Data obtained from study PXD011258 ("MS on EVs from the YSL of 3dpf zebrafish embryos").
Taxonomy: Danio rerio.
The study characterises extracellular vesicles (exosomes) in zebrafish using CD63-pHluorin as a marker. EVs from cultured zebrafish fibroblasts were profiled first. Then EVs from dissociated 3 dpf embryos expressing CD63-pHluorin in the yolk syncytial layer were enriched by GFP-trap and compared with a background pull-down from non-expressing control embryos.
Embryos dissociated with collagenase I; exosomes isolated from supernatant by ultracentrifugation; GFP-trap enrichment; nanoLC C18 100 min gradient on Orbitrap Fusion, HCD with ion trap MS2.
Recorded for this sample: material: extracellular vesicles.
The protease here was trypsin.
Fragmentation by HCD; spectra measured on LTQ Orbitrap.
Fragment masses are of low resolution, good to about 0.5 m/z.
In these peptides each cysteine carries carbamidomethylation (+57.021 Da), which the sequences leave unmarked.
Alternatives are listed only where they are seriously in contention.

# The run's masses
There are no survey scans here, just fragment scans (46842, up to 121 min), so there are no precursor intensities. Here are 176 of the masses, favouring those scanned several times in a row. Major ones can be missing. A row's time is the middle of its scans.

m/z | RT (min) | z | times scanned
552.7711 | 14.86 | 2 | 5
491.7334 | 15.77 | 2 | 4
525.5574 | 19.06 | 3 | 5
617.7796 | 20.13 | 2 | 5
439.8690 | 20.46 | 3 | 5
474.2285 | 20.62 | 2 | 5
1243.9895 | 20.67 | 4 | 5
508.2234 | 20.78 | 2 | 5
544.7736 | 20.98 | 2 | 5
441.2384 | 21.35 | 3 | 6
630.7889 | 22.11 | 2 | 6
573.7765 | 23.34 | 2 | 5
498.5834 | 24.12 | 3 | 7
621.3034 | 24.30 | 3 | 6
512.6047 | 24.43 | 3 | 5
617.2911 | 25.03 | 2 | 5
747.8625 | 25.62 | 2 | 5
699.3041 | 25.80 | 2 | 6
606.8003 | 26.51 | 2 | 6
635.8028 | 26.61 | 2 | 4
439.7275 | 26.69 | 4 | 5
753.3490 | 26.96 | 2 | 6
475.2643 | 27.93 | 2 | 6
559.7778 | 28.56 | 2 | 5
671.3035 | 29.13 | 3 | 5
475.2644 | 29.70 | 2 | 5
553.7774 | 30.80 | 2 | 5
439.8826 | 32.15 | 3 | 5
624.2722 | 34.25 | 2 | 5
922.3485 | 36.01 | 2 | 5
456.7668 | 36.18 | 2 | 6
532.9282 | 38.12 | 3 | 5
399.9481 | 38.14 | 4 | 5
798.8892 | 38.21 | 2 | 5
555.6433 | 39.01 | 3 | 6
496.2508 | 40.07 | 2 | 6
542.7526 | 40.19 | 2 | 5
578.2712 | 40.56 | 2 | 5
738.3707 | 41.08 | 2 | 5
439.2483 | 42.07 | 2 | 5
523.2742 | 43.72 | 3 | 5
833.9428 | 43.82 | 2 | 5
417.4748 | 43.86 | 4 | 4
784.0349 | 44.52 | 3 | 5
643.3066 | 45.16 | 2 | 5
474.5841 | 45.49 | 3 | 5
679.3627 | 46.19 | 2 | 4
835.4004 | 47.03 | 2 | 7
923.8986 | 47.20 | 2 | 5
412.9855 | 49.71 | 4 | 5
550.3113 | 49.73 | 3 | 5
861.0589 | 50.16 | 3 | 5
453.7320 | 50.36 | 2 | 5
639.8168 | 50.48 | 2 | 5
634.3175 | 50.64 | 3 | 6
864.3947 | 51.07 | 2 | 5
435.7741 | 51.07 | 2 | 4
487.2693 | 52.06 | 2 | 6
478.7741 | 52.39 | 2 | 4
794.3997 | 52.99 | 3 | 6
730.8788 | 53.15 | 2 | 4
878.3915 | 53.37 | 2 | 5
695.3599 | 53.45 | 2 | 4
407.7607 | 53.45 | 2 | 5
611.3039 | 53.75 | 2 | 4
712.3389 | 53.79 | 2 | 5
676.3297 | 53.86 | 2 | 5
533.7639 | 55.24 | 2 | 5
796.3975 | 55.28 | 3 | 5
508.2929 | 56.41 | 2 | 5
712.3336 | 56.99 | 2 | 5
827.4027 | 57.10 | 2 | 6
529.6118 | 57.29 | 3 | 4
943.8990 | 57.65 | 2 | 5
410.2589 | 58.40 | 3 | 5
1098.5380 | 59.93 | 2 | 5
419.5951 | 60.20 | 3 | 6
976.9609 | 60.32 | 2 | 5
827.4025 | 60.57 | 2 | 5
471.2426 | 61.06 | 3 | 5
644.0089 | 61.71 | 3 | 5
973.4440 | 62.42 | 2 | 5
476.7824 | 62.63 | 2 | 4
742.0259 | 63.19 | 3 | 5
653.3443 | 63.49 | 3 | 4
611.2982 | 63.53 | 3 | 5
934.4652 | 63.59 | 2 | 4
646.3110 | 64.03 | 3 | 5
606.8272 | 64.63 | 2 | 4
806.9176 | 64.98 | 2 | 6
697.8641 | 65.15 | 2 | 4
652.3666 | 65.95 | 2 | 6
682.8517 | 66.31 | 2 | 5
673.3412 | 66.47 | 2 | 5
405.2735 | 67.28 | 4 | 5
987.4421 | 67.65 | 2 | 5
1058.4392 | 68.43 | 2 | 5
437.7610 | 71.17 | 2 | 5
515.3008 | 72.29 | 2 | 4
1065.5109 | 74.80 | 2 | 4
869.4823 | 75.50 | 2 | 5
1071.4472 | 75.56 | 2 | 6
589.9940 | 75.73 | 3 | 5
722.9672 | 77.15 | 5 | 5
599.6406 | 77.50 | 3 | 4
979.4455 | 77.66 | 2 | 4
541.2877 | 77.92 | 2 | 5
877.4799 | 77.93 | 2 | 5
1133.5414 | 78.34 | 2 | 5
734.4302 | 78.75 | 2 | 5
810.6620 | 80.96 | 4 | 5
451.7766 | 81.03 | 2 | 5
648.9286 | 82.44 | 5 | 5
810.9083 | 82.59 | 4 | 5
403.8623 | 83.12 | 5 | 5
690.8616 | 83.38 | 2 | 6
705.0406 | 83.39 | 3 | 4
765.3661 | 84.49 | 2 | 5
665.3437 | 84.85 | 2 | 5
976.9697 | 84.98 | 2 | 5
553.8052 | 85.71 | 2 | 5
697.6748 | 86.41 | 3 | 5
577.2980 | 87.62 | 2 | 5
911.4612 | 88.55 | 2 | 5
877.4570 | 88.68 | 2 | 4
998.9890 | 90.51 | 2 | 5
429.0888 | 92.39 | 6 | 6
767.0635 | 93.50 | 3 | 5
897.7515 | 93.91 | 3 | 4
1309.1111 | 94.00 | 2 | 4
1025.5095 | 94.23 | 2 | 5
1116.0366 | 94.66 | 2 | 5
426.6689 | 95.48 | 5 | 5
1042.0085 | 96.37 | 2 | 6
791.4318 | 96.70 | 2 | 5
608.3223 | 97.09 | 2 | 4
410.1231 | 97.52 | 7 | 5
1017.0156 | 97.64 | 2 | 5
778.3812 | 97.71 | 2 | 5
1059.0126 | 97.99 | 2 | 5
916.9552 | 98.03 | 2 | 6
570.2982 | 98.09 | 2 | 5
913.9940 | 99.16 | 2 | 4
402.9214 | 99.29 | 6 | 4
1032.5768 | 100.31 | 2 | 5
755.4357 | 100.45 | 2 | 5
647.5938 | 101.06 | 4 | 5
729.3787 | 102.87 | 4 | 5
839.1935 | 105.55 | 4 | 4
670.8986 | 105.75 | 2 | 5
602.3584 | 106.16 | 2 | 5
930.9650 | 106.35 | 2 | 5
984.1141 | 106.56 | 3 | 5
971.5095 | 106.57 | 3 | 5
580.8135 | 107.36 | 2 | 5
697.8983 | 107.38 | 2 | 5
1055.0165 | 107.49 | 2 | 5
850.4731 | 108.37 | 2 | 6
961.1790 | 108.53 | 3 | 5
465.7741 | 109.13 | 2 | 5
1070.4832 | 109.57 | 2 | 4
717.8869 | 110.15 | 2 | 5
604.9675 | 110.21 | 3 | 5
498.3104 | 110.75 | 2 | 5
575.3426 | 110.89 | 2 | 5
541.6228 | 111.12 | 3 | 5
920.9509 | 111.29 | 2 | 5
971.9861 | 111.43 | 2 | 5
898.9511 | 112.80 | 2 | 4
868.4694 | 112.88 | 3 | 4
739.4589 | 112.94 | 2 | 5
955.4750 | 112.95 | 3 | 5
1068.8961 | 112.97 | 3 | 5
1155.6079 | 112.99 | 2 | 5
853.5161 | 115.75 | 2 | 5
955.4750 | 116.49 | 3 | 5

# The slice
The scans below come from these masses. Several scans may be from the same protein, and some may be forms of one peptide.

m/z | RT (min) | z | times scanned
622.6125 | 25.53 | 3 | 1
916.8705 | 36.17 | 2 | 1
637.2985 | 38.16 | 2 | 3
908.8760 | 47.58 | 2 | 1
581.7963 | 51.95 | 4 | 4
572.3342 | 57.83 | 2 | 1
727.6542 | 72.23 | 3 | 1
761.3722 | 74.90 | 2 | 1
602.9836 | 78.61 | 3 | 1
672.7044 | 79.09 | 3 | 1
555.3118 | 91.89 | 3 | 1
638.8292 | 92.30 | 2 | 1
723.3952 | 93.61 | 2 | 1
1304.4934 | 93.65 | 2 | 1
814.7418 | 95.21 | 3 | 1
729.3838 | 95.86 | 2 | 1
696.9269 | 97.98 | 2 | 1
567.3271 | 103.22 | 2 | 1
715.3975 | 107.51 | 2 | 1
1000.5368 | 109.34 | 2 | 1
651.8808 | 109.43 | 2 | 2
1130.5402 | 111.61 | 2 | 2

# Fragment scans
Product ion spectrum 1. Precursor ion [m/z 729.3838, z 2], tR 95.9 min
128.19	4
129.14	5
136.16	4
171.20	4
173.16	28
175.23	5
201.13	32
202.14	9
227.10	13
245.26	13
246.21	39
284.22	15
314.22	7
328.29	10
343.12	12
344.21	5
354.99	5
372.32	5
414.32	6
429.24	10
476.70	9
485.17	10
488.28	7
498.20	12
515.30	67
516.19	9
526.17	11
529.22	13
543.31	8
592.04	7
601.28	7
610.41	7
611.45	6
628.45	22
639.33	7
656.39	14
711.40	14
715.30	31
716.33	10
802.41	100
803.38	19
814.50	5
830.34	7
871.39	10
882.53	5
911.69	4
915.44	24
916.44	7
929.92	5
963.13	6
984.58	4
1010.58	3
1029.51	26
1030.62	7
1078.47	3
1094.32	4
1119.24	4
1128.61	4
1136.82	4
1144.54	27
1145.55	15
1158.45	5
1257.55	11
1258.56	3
What each peak is: 173.16 a2, 175.23 y1, 201.13 b2, 246.21 y2, 314.22 b3, 343.12 y3-H2O, 429.24 b4, 498.20 y5-NH3, 515.30 y5, 516.19 y5 13C, 526.17 b5-NH3, 543.31 b5, 610.41 y6-H2O, 628.45 y6 or a6, 639.33 b6-NH3, 656.39 b6, 715.30 y7, 716.33 y7 13C, 802.41 y8, 803.38 y8 13C, 830.34 b8, 915.44 y9, 916.44 y9 13C, 1029.51 y10, 1030.62 y10 13C, 1144.54 y11, 1145.55 y11 13C, 1257.55 y12, 1258.56 y12 13C
Proposed peptide: SLLDNLSSLPGDAR (prob. 0.99)

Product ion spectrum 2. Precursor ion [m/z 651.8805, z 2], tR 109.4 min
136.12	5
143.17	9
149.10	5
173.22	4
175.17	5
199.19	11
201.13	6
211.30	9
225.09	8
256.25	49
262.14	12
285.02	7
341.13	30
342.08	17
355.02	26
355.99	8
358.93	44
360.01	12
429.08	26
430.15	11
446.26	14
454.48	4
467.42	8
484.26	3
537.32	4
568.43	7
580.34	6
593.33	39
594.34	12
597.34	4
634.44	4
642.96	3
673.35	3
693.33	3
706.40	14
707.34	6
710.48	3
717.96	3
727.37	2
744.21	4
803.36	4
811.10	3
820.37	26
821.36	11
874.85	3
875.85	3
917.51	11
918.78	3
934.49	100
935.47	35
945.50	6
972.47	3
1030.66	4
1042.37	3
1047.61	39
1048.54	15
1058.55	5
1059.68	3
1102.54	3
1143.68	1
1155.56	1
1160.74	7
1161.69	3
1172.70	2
What each peak is: 143.17 b2, 175.17 y1, 256.25 b3, 262.14 y2, 341.13 a4, 446.26 y4, 580.34 b6-NH3, 593.33 y5, 594.34 y5 13C, 597.34 b6, 642.96 parent-H2O²⁺, 693.33 b7-NH3, 706.40 y6, 707.34 y6 13C, 710.48 b7, 803.36 y7-NH3, 820.37 y7, 821.36 y7 13C, 917.51 y8-NH3, 934.49 y8, 935.47 y8 13C, 1047.61 y9, 1048.54 y9 13C, 1143.68 y10-NH3, 1160.74 y10, 1161.69 y10 13C
Proposed peptide: AALINNIFALSR (prob. 0.99)

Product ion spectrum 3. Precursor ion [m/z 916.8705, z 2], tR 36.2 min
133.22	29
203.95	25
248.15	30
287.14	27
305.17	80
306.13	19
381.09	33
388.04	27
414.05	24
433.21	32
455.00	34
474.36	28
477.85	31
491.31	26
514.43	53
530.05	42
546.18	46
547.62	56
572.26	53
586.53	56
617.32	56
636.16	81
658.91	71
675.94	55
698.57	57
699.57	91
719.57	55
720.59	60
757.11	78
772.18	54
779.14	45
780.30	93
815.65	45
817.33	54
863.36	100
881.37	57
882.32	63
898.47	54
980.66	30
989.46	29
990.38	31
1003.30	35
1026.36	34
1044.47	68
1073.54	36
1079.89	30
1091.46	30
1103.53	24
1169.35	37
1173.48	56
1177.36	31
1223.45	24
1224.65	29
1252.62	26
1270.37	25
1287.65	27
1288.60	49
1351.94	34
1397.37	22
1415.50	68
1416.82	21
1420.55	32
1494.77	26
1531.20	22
What each peak is: 248.15 b2, 287.14 b3-H2O, 305.17 b3, 546.18 b5, 636.16 y5, 780.30 y7, 881.37 y8, 1044.47 y9, 1173.48 y10, 1287.65 y11, 1415.50 y12
Proposed peptide: CSGLQNEYTGSGPM[Oxidation]CR (prob. 0.99)

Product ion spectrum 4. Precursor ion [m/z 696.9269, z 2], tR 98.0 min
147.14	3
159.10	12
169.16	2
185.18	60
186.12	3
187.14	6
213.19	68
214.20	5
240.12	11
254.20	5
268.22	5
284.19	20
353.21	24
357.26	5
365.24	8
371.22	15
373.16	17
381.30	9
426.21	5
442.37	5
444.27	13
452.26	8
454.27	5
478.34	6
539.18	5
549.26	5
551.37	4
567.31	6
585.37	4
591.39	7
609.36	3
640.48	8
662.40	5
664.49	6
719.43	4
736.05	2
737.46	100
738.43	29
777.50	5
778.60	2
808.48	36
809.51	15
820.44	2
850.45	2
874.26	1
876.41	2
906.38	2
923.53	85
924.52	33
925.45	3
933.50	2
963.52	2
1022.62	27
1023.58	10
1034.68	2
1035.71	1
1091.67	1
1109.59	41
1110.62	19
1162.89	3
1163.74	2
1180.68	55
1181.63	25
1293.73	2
What each peak is: 147.14 y1, 185.18 a2, 213.19 b2, 284.19 b3, 353.21 b4-H2O, 371.22 b4, 373.16 y3, 426.21 y4-H2O, 442.37 a5, 444.27 y4, 452.26 b5-H2O, 567.31 b6-H2O, 585.37 b6, 640.48 y6, 719.43 y7-H2O, 737.46 y7, 738.43 y7 13C, 808.48 y8, 809.51 y8 13C, 850.45 b9, 923.53 y9, 924.52 y9 13C, 1022.62 y10, 1023.58 y10 13C, 1091.67 y11-H2O, 1109.59 y11, 1110.62 y11 13C, 1180.68 y12, 1181.63 y12 13C, 1293.73 y13
Proposed peptide: VLASVDAPPVALLK (prob. 0.99)

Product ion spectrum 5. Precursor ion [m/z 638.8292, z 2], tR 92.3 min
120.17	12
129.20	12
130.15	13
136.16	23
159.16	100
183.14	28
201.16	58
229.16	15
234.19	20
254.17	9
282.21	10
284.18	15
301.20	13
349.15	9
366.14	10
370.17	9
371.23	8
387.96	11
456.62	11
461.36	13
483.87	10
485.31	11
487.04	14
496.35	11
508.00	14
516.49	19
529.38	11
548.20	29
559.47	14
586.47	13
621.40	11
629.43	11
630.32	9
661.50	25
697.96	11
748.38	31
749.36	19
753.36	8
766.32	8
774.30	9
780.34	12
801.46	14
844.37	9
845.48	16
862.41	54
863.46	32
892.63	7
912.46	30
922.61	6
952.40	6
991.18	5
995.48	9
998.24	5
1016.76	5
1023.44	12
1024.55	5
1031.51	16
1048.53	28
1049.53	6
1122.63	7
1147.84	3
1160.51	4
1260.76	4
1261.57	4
What each peak is: 129.20 y1-H2O, 130.15 y1-NH3, 159.16 imm W, 201.16 a2, 229.16 b2, 234.19 y2, 461.36 y4, 529.38 b4, 548.20 y5, 661.50 y6, 748.38 y7, 749.36 y7 13C, 844.37 y8-H2O, 845.48 y8-NH3, 862.41 y8, 863.46 y8 13C, 1031.51 y9-NH3, 1048.53 y9, 1049.53 y9 13C
Proposed peptide: DLWNSLSQVSK (prob. 0.99)

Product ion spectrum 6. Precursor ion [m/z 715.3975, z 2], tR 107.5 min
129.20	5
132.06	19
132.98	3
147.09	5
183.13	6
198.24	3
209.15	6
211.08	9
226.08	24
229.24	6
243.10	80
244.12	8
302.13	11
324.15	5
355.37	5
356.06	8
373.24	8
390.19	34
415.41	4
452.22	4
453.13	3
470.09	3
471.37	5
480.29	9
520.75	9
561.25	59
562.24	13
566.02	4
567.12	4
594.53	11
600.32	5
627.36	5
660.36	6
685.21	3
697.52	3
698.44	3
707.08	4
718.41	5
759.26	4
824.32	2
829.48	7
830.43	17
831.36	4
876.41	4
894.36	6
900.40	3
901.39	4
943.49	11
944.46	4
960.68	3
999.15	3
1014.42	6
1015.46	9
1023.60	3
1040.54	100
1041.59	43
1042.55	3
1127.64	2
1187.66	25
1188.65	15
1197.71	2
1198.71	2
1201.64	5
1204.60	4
What each peak is: 147.09 y1, 226.08 b2-NH3, 243.10 b2, 373.24 b3-NH3, 390.19 b3, 470.09 b4-NH3, 520.75 y10²⁺, 561.25 y5, 562.24 y5 13C, 594.53 y11²⁺, 600.32 b5, 660.36 y6, 830.43 y8, 831.36 y8 13C, 943.49 y9, 944.46 y9 13C, 1023.60 y10-NH3, 1040.54 y10, 1041.59 y10 13C, 1187.66 y11, 1188.65 y11 13C
Proposed peptide: NQFPLLGVPMSVK (prob. 0.99)

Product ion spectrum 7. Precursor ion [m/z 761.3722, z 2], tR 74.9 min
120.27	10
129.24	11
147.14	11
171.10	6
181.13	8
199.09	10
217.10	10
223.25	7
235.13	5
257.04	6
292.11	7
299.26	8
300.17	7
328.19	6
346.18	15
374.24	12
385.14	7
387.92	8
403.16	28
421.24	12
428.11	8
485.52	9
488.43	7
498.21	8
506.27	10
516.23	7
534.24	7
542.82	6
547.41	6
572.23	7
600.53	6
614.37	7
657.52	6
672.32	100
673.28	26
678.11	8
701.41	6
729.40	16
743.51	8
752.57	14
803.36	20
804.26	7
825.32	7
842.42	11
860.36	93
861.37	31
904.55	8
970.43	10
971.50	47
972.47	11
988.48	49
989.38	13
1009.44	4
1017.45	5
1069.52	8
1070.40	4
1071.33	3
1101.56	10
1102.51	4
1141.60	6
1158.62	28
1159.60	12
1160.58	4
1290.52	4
What each peak is: 120.27 imm F, 147.14 y1, 199.09 b2-H2O, 217.10 b2, 299.26 y3-H2O, 346.18 b3-H2O, 374.24 y4, 403.16 b4-H2O, 421.24 b4, 506.27 a5, 516.23 b5-H2O, 534.24 b5, 672.32 y7, 673.28 y7 13C, 701.41 b7-H2O, 752.57 parent-H2O²⁺, 803.36 y8, 804.26 y8 13C, 842.42 y9-H2O, 860.36 y9, 861.37 y9 13C, 970.43 y10-H2O, 971.50 y10-NH3, 972.47 y10-NH3 13C, 988.48 y10, 989.38 y10 13C, 1101.56 y11, 1102.51 y11 13C, 1141.60 y12-NH3, 1158.62 y12, 1159.60 y12 13C
Proposed peptide: ESFGLQGMPNSGGLK (prob. 0.99)

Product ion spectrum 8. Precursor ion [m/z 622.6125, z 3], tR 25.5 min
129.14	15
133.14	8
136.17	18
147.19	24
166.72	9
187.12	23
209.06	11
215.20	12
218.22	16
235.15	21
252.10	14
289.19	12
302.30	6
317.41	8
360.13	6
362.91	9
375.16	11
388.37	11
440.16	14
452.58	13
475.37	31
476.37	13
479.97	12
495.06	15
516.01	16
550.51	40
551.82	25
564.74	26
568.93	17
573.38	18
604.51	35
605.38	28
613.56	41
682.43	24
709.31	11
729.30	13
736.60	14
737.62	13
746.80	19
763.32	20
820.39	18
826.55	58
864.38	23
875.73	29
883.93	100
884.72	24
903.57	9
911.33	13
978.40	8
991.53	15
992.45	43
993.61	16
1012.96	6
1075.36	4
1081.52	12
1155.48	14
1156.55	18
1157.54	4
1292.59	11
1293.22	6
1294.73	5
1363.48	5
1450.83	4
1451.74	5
What each peak is: 129.14 y1-H2O, 136.17 imm Y, 147.19 y1, 187.12 a2, 215.20 b2, 252.10 b4²⁺, 302.30 y6²⁺, 375.16 b3, 388.37 y4, 475.37 y5, 476.37 y5 13C, 682.43 y12²⁺, 746.80 y13²⁺, 763.32 y7, 826.55 y14²⁺, 864.38 y8, 883.93 y15²⁺, 992.45 y9, 993.61 y9 13C, 1155.48 y10, 1292.59 y11
Proposed peptide: VDCQAHYQTCQSAGIK (prob. 0.99)

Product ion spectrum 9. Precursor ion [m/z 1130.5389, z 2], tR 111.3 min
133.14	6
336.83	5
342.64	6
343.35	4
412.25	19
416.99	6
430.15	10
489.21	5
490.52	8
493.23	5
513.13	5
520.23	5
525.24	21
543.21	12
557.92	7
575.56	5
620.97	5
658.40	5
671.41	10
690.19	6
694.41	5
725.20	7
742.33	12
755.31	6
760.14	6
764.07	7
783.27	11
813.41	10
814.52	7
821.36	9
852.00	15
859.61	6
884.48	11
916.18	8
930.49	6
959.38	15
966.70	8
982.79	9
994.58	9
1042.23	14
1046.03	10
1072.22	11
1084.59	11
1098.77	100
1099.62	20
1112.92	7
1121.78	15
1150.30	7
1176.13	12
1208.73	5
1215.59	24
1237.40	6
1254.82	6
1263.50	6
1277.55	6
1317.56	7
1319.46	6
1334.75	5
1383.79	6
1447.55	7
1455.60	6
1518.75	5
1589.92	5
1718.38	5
What each peak is: 412.25 b4-H2O, 430.15 b4, 525.24 b5-H2O, 543.21 b5, 671.41 b6, 725.20 b7-NH3, 742.33 b7, 760.14 y14²⁺, 813.41 b8, 814.52 b8 13C, 859.61 y16²⁺, 916.18 y17²⁺, 930.49 y8-H2O, 959.38 y18²⁺, 1084.59 a11, 1121.78 parent-H2O²⁺, 1263.50 y11, 1317.56 y12-NH3, 1334.75 y12, 1518.75 y14, 1589.92 y15
Proposed peptide: [Gln->pyro-Glu]-QCASLQAAIADAEQRGEM[Oxidation]ALK (prob. 0.99)

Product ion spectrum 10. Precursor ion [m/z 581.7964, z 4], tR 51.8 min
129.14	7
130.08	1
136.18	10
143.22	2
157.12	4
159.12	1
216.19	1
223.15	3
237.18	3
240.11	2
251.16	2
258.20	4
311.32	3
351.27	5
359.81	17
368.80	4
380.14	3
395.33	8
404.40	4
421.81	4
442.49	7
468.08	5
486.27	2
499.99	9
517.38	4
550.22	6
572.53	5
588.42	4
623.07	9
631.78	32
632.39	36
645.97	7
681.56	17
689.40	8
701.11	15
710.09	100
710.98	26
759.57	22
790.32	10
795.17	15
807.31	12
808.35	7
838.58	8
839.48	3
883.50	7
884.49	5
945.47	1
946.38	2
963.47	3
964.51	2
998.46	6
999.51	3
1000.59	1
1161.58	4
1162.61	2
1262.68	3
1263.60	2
What each peak is: -
Proposed peptide: unidentified

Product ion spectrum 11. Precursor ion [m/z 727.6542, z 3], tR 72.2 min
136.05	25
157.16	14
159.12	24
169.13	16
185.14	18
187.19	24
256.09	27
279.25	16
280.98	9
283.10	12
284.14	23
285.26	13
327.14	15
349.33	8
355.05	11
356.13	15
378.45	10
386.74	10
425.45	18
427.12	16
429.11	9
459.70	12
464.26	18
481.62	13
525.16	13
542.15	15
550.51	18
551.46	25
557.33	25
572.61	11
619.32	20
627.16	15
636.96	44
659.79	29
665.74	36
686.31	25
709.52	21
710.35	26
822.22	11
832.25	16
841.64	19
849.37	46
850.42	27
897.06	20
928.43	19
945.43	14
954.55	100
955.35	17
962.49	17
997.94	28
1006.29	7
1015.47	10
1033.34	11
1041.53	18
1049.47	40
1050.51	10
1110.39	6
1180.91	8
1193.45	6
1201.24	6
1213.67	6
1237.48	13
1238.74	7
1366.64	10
What each peak is: 136.05 imm Y, 159.12 imm W, 169.13 b2-H2O, 187.19 b2, 256.09 b3-H2O, 279.25 y4²⁺, 284.14 y2, 557.33 y4, 619.32 y10²⁺, 636.96 y16³⁺, 665.74 y17³⁺, 686.31 y5 or b7, 841.64 y14²⁺, 849.37 y6, 850.42 y6 13C, 897.06 y15-H2O²⁺, 945.43 y7-NH3 or y16-H2O²⁺, 954.55 y16²⁺, 962.49 y7, 997.94 y17²⁺, 1041.53 y18²⁺, 1049.47 y8, 1050.51 y8 13C, 1237.48 y10, 1366.64 y11
Proposed peptide: VSSPEEGEEGMSLYESWHK (prob. 0.99)

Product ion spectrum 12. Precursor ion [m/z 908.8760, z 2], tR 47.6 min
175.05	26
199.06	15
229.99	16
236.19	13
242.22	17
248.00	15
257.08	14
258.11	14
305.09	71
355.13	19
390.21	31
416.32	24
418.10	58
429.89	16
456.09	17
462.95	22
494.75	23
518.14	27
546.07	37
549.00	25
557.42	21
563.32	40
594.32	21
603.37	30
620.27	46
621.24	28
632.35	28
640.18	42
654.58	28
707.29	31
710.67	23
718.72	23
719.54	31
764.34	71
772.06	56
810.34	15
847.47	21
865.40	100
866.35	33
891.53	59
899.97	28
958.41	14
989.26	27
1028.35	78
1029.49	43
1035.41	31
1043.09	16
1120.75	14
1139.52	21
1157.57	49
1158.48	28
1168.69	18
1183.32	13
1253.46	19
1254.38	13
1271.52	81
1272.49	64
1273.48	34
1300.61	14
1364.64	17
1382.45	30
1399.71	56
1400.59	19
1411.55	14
Relative to scan 3, this peptide measures about 15.99 Da lighter. The peaks in common include scan 3's b2, b3 and b5. Moved by the same mass: scan 3's y5 to 620.27, y7 to 764.34, y8 to 865.40, y9 to 1028.35, y10 to 1157.57.
What each peak is: 175.05 y1, 229.99 b2-H2O, 248.00 b2, 305.09 b3, 390.21 a4, 418.10 b4, 518.14 a5, 546.07 b5, 563.32 y4, 620.27 y5, 632.35 a6, 707.29 y6, 764.34 y7, 865.40 y8, 866.35 y8 13C, 899.97 parent-H2O²⁺, 1028.35 y9, 1029.49 y9 13C, 1035.41 b9-H2O, 1139.52 y10-H2O, 1157.57 y10, 1158.48 y10 13C, 1253.46 y11-H2O, 1271.52 y11, 1272.49 y11 13C, 1399.71 y12, 1400.59 y12 13C
Proposed peptide: CSGLQNEYTGSGPMCR (prob. 0.99)

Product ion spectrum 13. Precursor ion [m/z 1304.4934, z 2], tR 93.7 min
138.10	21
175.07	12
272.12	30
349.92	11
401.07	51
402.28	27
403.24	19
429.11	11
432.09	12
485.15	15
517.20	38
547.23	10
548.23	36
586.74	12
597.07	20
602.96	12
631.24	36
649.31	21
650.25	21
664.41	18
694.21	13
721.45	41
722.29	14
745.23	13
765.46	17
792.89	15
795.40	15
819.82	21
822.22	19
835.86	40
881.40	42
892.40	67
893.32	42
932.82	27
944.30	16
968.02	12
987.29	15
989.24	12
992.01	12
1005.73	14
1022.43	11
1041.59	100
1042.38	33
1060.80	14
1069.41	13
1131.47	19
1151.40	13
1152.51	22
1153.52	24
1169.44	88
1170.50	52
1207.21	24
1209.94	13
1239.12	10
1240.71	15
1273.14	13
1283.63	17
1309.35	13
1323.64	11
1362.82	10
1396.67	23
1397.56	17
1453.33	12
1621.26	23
What each peak is: -
Proposed peptide: unknown

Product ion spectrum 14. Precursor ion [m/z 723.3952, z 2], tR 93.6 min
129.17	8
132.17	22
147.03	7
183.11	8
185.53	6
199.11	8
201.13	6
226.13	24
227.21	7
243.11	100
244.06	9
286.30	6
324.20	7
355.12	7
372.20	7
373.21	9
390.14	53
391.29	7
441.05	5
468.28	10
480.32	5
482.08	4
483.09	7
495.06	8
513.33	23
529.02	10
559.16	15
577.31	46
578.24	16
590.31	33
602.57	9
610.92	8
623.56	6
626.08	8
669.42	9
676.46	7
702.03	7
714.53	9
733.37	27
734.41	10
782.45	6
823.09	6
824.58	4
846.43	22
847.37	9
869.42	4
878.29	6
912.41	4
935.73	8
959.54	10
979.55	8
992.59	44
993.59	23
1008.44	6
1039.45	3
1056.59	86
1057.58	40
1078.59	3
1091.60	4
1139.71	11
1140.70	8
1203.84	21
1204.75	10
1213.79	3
Compared with scan 6, this peptide measures about 16.00 Da heavier. Recurring here: that scan's b2, b3 and y1. Shifted by that mass: that scan's y5 to 577.31, y6 to 676.46, y8 to 846.43, y9 to 959.54, y10 to 1056.59.
What each peak is: 129.17 y1-H2O, 147.03 y1, 226.13 b2-NH3, 243.11 b2, 372.20 b3-H2O, 373.21 b3-NH3, 390.14 b3, 391.29 b3 13C, 529.02 y10²⁺, 577.31 y5, 578.24 y5 13C, 602.57 y11²⁺, 676.46 y6, 714.53 parent-H2O²⁺, 733.37 y7, 734.41 y7 13C, 846.43 y8, 847.37 y8 13C, 869.42 b8, 959.54 y9, 1056.59 y10, 1057.58 y10 13C, 1203.84 y11, 1204.75 y11 13C
Proposed peptide: NQFPLLGVPM[Oxidation]SVK (prob. 0.99)

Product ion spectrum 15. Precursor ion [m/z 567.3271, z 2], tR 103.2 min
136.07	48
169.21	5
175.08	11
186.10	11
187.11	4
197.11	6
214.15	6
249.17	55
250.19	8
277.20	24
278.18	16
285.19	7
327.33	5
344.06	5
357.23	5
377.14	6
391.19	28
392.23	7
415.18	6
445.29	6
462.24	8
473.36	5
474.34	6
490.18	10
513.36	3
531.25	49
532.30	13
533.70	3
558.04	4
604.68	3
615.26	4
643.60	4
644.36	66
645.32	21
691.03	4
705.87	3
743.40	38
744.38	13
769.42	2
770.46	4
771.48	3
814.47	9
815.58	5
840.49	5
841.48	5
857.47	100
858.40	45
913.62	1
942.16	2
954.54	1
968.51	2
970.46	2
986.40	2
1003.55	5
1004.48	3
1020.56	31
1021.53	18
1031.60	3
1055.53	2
What each peak is: 136.07 imm Y, 175.08 y1, 249.17 a2, 277.20 b2, 391.19 b3, 392.23 b3 13C, 462.24 a4, 473.36 b4-NH3, 474.34 y3, 490.18 b4, 531.25 y4, 532.30 y4 13C, 644.36 y5, 645.32 y5 13C, 743.40 y6, 744.38 y6 13C, 840.49 y7-NH3, 857.47 y7, 858.40 y7 13C, 1003.55 y8-NH3, 1004.48 y8-NH3 13C, 1020.56 y8, 1021.53 y8 13C
Proposed peptide: IYNVIGWIR (prob. 0.99)

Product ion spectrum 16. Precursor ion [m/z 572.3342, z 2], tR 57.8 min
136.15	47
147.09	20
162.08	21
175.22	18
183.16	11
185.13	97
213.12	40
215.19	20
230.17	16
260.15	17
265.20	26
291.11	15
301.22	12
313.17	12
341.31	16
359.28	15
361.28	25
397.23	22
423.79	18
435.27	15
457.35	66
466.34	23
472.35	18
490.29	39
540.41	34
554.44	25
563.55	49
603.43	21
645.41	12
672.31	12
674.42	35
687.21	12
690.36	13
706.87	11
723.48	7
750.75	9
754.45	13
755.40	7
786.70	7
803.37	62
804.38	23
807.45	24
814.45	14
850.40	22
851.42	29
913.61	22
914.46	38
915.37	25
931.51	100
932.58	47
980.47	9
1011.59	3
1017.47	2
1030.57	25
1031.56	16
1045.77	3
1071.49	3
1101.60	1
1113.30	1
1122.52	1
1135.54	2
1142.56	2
What each peak is: 147.09 y1, 185.13 a2, 213.12 b2, 260.15 y2, 313.17 a3, 341.31 b3, 361.28 y3, 466.34 y8²⁺, 472.35 y4-H2O, 490.29 y4, 563.55 parent-H2O²⁺, 603.43 y5, 674.42 y6, 803.37 y7, 804.38 y7 13C, 914.46 y8-NH3, 915.37 y8-NH3 13C, 931.51 y8, 932.58 y8 13C, 980.47 b9-NH3, 1030.57 y9, 1031.56 y9 13C
Proposed peptide: IVQEAIETIK (prob. 0.99)

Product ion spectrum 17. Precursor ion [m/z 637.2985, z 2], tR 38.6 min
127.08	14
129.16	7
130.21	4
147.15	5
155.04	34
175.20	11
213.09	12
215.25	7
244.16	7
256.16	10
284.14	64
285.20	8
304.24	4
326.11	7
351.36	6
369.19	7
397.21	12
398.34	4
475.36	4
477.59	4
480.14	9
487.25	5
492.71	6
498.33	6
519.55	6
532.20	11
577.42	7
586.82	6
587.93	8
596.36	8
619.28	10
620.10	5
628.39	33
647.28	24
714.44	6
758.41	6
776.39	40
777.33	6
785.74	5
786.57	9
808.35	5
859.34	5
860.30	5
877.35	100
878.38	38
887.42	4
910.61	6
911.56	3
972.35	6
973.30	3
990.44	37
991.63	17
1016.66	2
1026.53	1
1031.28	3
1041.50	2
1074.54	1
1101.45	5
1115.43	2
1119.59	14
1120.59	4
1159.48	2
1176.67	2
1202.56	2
What each peak is: -
Proposed peptide: unknown

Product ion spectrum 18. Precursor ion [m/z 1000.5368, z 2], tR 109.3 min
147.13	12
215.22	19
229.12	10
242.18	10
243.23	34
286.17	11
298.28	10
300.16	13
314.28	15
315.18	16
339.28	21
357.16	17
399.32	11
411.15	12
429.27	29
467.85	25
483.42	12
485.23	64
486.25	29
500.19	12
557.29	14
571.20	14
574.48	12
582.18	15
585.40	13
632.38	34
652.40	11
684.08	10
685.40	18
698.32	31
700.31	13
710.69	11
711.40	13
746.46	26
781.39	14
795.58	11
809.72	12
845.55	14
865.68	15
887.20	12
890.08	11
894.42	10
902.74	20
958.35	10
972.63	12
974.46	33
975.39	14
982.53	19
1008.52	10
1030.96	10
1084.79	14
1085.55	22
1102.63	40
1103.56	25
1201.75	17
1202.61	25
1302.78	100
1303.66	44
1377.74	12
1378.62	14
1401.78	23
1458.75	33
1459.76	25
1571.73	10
What each peak is: 147.13 y1, 215.22 a2, 242.18 y2-H2O, 243.23 b2, 286.17 a3, 314.28 b3, 411.15 b4-H2O, 429.27 b4, 485.23 y4, 571.20 a6, 632.38 y5, 698.32 b7, 746.46 y6, 781.39 b8-H2O, 845.55 y7, 974.46 y8, 975.39 y8 13C, 1008.52 b10-H2O, 1085.55 y9-NH3, 1102.63 y9, 1103.56 y9 13C, 1201.75 y10, 1302.78 y11, 1303.66 y11 13C, 1401.78 y12, 1458.75 y13, 1459.76 y13 13C, 1571.73 y14
Proposed peptide: LEADLGVTVQEVNFPQLK (prob. 0.99)

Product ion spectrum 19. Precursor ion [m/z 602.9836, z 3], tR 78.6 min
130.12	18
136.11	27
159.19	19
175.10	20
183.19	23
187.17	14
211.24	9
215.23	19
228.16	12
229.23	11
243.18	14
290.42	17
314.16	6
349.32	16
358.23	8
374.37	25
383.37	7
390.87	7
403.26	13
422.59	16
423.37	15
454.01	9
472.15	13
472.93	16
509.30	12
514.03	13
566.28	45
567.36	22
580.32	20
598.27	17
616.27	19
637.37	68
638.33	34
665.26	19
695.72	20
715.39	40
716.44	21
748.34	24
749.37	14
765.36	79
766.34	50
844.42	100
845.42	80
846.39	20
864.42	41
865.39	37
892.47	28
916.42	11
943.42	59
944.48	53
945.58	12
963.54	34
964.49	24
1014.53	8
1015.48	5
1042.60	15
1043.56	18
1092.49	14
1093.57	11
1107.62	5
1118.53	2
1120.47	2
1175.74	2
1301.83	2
What each peak is: 136.11 imm Y, 175.10 y1, 358.23 b7²⁺, 383.37 y6²⁺, 403.26 y3, 422.59 b8²⁺, 472.15 b9²⁺, 566.28 y4, 567.36 y4 13C, 598.27 b6-H2O, 616.27 b6, 637.37 y5, 638.33 y5 13C, 715.39 b7, 716.44 b7 13C, 748.34 y6-NH3, 749.37 y6-NH3 13C, 765.36 y6, 766.34 y6 13C, 844.42 b8, 864.42 y7, 943.42 b9, 963.54 y8, 964.49 y8 13C, 1042.60 b10, 1092.49 y9, 1093.57 y9 13C
Proposed peptide: RGEVSSVEVVQAYIDR (prob. 0.99)

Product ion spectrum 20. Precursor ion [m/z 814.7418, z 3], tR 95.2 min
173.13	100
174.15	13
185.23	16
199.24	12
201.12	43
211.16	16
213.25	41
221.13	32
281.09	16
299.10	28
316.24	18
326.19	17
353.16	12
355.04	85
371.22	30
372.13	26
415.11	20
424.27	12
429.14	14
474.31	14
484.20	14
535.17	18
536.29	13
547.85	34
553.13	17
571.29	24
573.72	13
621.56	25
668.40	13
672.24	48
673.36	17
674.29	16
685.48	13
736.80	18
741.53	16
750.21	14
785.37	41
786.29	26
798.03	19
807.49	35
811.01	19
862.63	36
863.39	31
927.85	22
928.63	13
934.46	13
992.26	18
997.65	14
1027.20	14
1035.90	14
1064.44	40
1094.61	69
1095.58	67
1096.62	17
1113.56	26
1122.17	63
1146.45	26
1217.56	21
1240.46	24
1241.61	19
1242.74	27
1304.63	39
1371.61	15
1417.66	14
What each peak is: 173.13 a2, 201.12 b2, 316.24 b3, 535.17 y4, 547.85 y9²⁺, 571.29 b6-H2O, 621.56 y10²⁺, 672.24 y5, 673.36 y5 13C, 750.21 y12²⁺, 785.37 y6, 786.29 y6 13C, 798.03 y13-H2O²⁺, 927.85 y15²⁺, 992.26 y16²⁺, 997.65 y8, 1035.90 y17²⁺, 1064.44 y18²⁺, 1094.61 y9
Proposed peptide: SLDGSEIQNQEFPLVIHTVCR (prob. 0.99)

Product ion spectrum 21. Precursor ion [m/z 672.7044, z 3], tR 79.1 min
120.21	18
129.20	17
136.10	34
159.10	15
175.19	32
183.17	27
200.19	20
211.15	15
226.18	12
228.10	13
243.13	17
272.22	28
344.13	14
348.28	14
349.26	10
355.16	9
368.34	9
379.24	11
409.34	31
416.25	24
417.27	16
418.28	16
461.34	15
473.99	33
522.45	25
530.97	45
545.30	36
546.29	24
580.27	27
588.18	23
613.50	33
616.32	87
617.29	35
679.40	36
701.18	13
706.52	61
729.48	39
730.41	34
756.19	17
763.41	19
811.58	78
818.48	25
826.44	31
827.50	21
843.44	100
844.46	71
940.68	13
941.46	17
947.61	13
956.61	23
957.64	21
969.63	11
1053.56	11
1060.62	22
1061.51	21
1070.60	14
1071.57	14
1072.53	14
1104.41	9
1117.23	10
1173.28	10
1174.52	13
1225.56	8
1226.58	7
What each peak is: 175.19 y1, 183.17 a2, 211.15 b2, 348.28 b3, 416.25 y3, 461.34 b4, 473.99 b9²⁺, 530.97 b10²⁺, 545.30 y4, 616.32 y5, 617.29 y5 13C, 701.18 b13²⁺, 729.48 y6, 818.48 b8, 843.44 y7, 956.61 y8, 1053.56 y9-NH3, 1060.62 b10, 1070.60 y9
Proposed peptide: LPHLAGTQQNLNLAEQIR (prob. 0.99)

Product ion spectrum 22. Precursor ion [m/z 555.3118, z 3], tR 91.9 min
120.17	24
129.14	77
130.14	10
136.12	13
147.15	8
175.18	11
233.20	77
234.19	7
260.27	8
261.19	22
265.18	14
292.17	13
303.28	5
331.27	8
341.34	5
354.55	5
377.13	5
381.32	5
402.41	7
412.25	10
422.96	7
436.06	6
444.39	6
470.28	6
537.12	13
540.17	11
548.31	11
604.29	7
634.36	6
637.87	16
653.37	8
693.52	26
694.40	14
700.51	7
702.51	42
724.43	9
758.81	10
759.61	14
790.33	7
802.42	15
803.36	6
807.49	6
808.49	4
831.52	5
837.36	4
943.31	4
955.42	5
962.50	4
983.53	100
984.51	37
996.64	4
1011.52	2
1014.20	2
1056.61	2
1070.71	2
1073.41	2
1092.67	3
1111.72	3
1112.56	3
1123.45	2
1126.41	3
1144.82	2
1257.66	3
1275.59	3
What each peak is: 120.17 imm F, 129.14 y1-H2O, 136.12 imm Y, 147.15 y1, 233.20 a2, 260.27 y2, 261.19 b2, 331.27 y3, 341.34 b5²⁺, 444.39 y4, 637.87 y10²⁺, 653.37 a5, 693.52 y11-H2O²⁺, 700.51 y6, 702.51 y11²⁺, 758.81 y12²⁺, 759.61 b12²⁺, 983.53 y8, 984.51 y8 13C, 1092.67 b8, 1111.72 y9
Proposed peptide: FLEYKPWQQIAIK (prob. 0.99)

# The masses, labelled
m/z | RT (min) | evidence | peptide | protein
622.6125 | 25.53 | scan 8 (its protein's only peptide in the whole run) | VDCQAHYQTCQSAGIK | dnajc10 (rests on one peptide)
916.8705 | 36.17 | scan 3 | CSGLQNEYTGSGPM[Oxidation]CR | faah2b
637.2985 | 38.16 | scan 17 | no label | -
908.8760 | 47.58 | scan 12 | CSGLQNEYTGSGPMCR | faah2b
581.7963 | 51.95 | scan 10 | no label | -
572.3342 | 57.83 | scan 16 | IVQEAIETIK | lnpep
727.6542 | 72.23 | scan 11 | VSSPEEGEEGMSLYESWHK | naalad2
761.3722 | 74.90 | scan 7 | ESFGLQGMPNSGGLK | faah2b
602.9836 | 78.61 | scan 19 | RGEVSSVEVVQAYIDR | faah2b
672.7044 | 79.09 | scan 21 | LPHLAGTQQNLNLAEQIR | naalad2
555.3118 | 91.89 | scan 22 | FLEYKPWQQIAIK | lnpep
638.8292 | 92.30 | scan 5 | DLWNSLSQVSK | lnpep
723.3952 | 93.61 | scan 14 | NQFPLLGVPM[Oxidation]SVK | faah2b
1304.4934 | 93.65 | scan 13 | no label | -
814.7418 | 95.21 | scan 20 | SLDGSEIQNQEFPLVIHTVCR | lnpep
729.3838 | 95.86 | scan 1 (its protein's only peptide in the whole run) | SLLDNLSSLPGDAR | sec24a (rests on one peptide)
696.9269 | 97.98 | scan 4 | VLASVDAPPVALLK | faah2b
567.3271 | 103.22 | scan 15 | IYNVIGWIR | naalad2
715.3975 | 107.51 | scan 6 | NQFPLLGVPMSVK | faah2b
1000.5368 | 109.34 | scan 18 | LEADLGVTVQEVNFPQLK | faah2b
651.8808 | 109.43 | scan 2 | AALINNIFALSR | lnpep
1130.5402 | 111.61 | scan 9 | [Gln->pyro-Glu]-QCASLQAAIADAEQRGEM[Oxidation]ALK | -

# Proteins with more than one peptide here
- Scans 2, 5, 16, 20 and 22: 5 peptides of Leucyl-cystinyl aminopeptidase (lnpep, A0A2R8QBK0). These scans cover residues 238-250, 591-601, 730-741, 914-934 and 1000-1009 of its 1026 residues.
- Scans 3, 4, 6, 7, 12, 14, 18 and 19: 6 peptides of Fatty-acid amide hydrolase 2-B (faah2b, Q05AM4). These scans cover residues 59-74, 116-143, 148-161, 256-271 and 334-351 of its 526 residues.
- Scans 11, 15 and 21: 3 peptides of Glutamate carboxypeptidase 2 (naalad2, A0AB32T4W2). These scans cover residues 16-33, 290-298 and 416-434 of its 693 residues.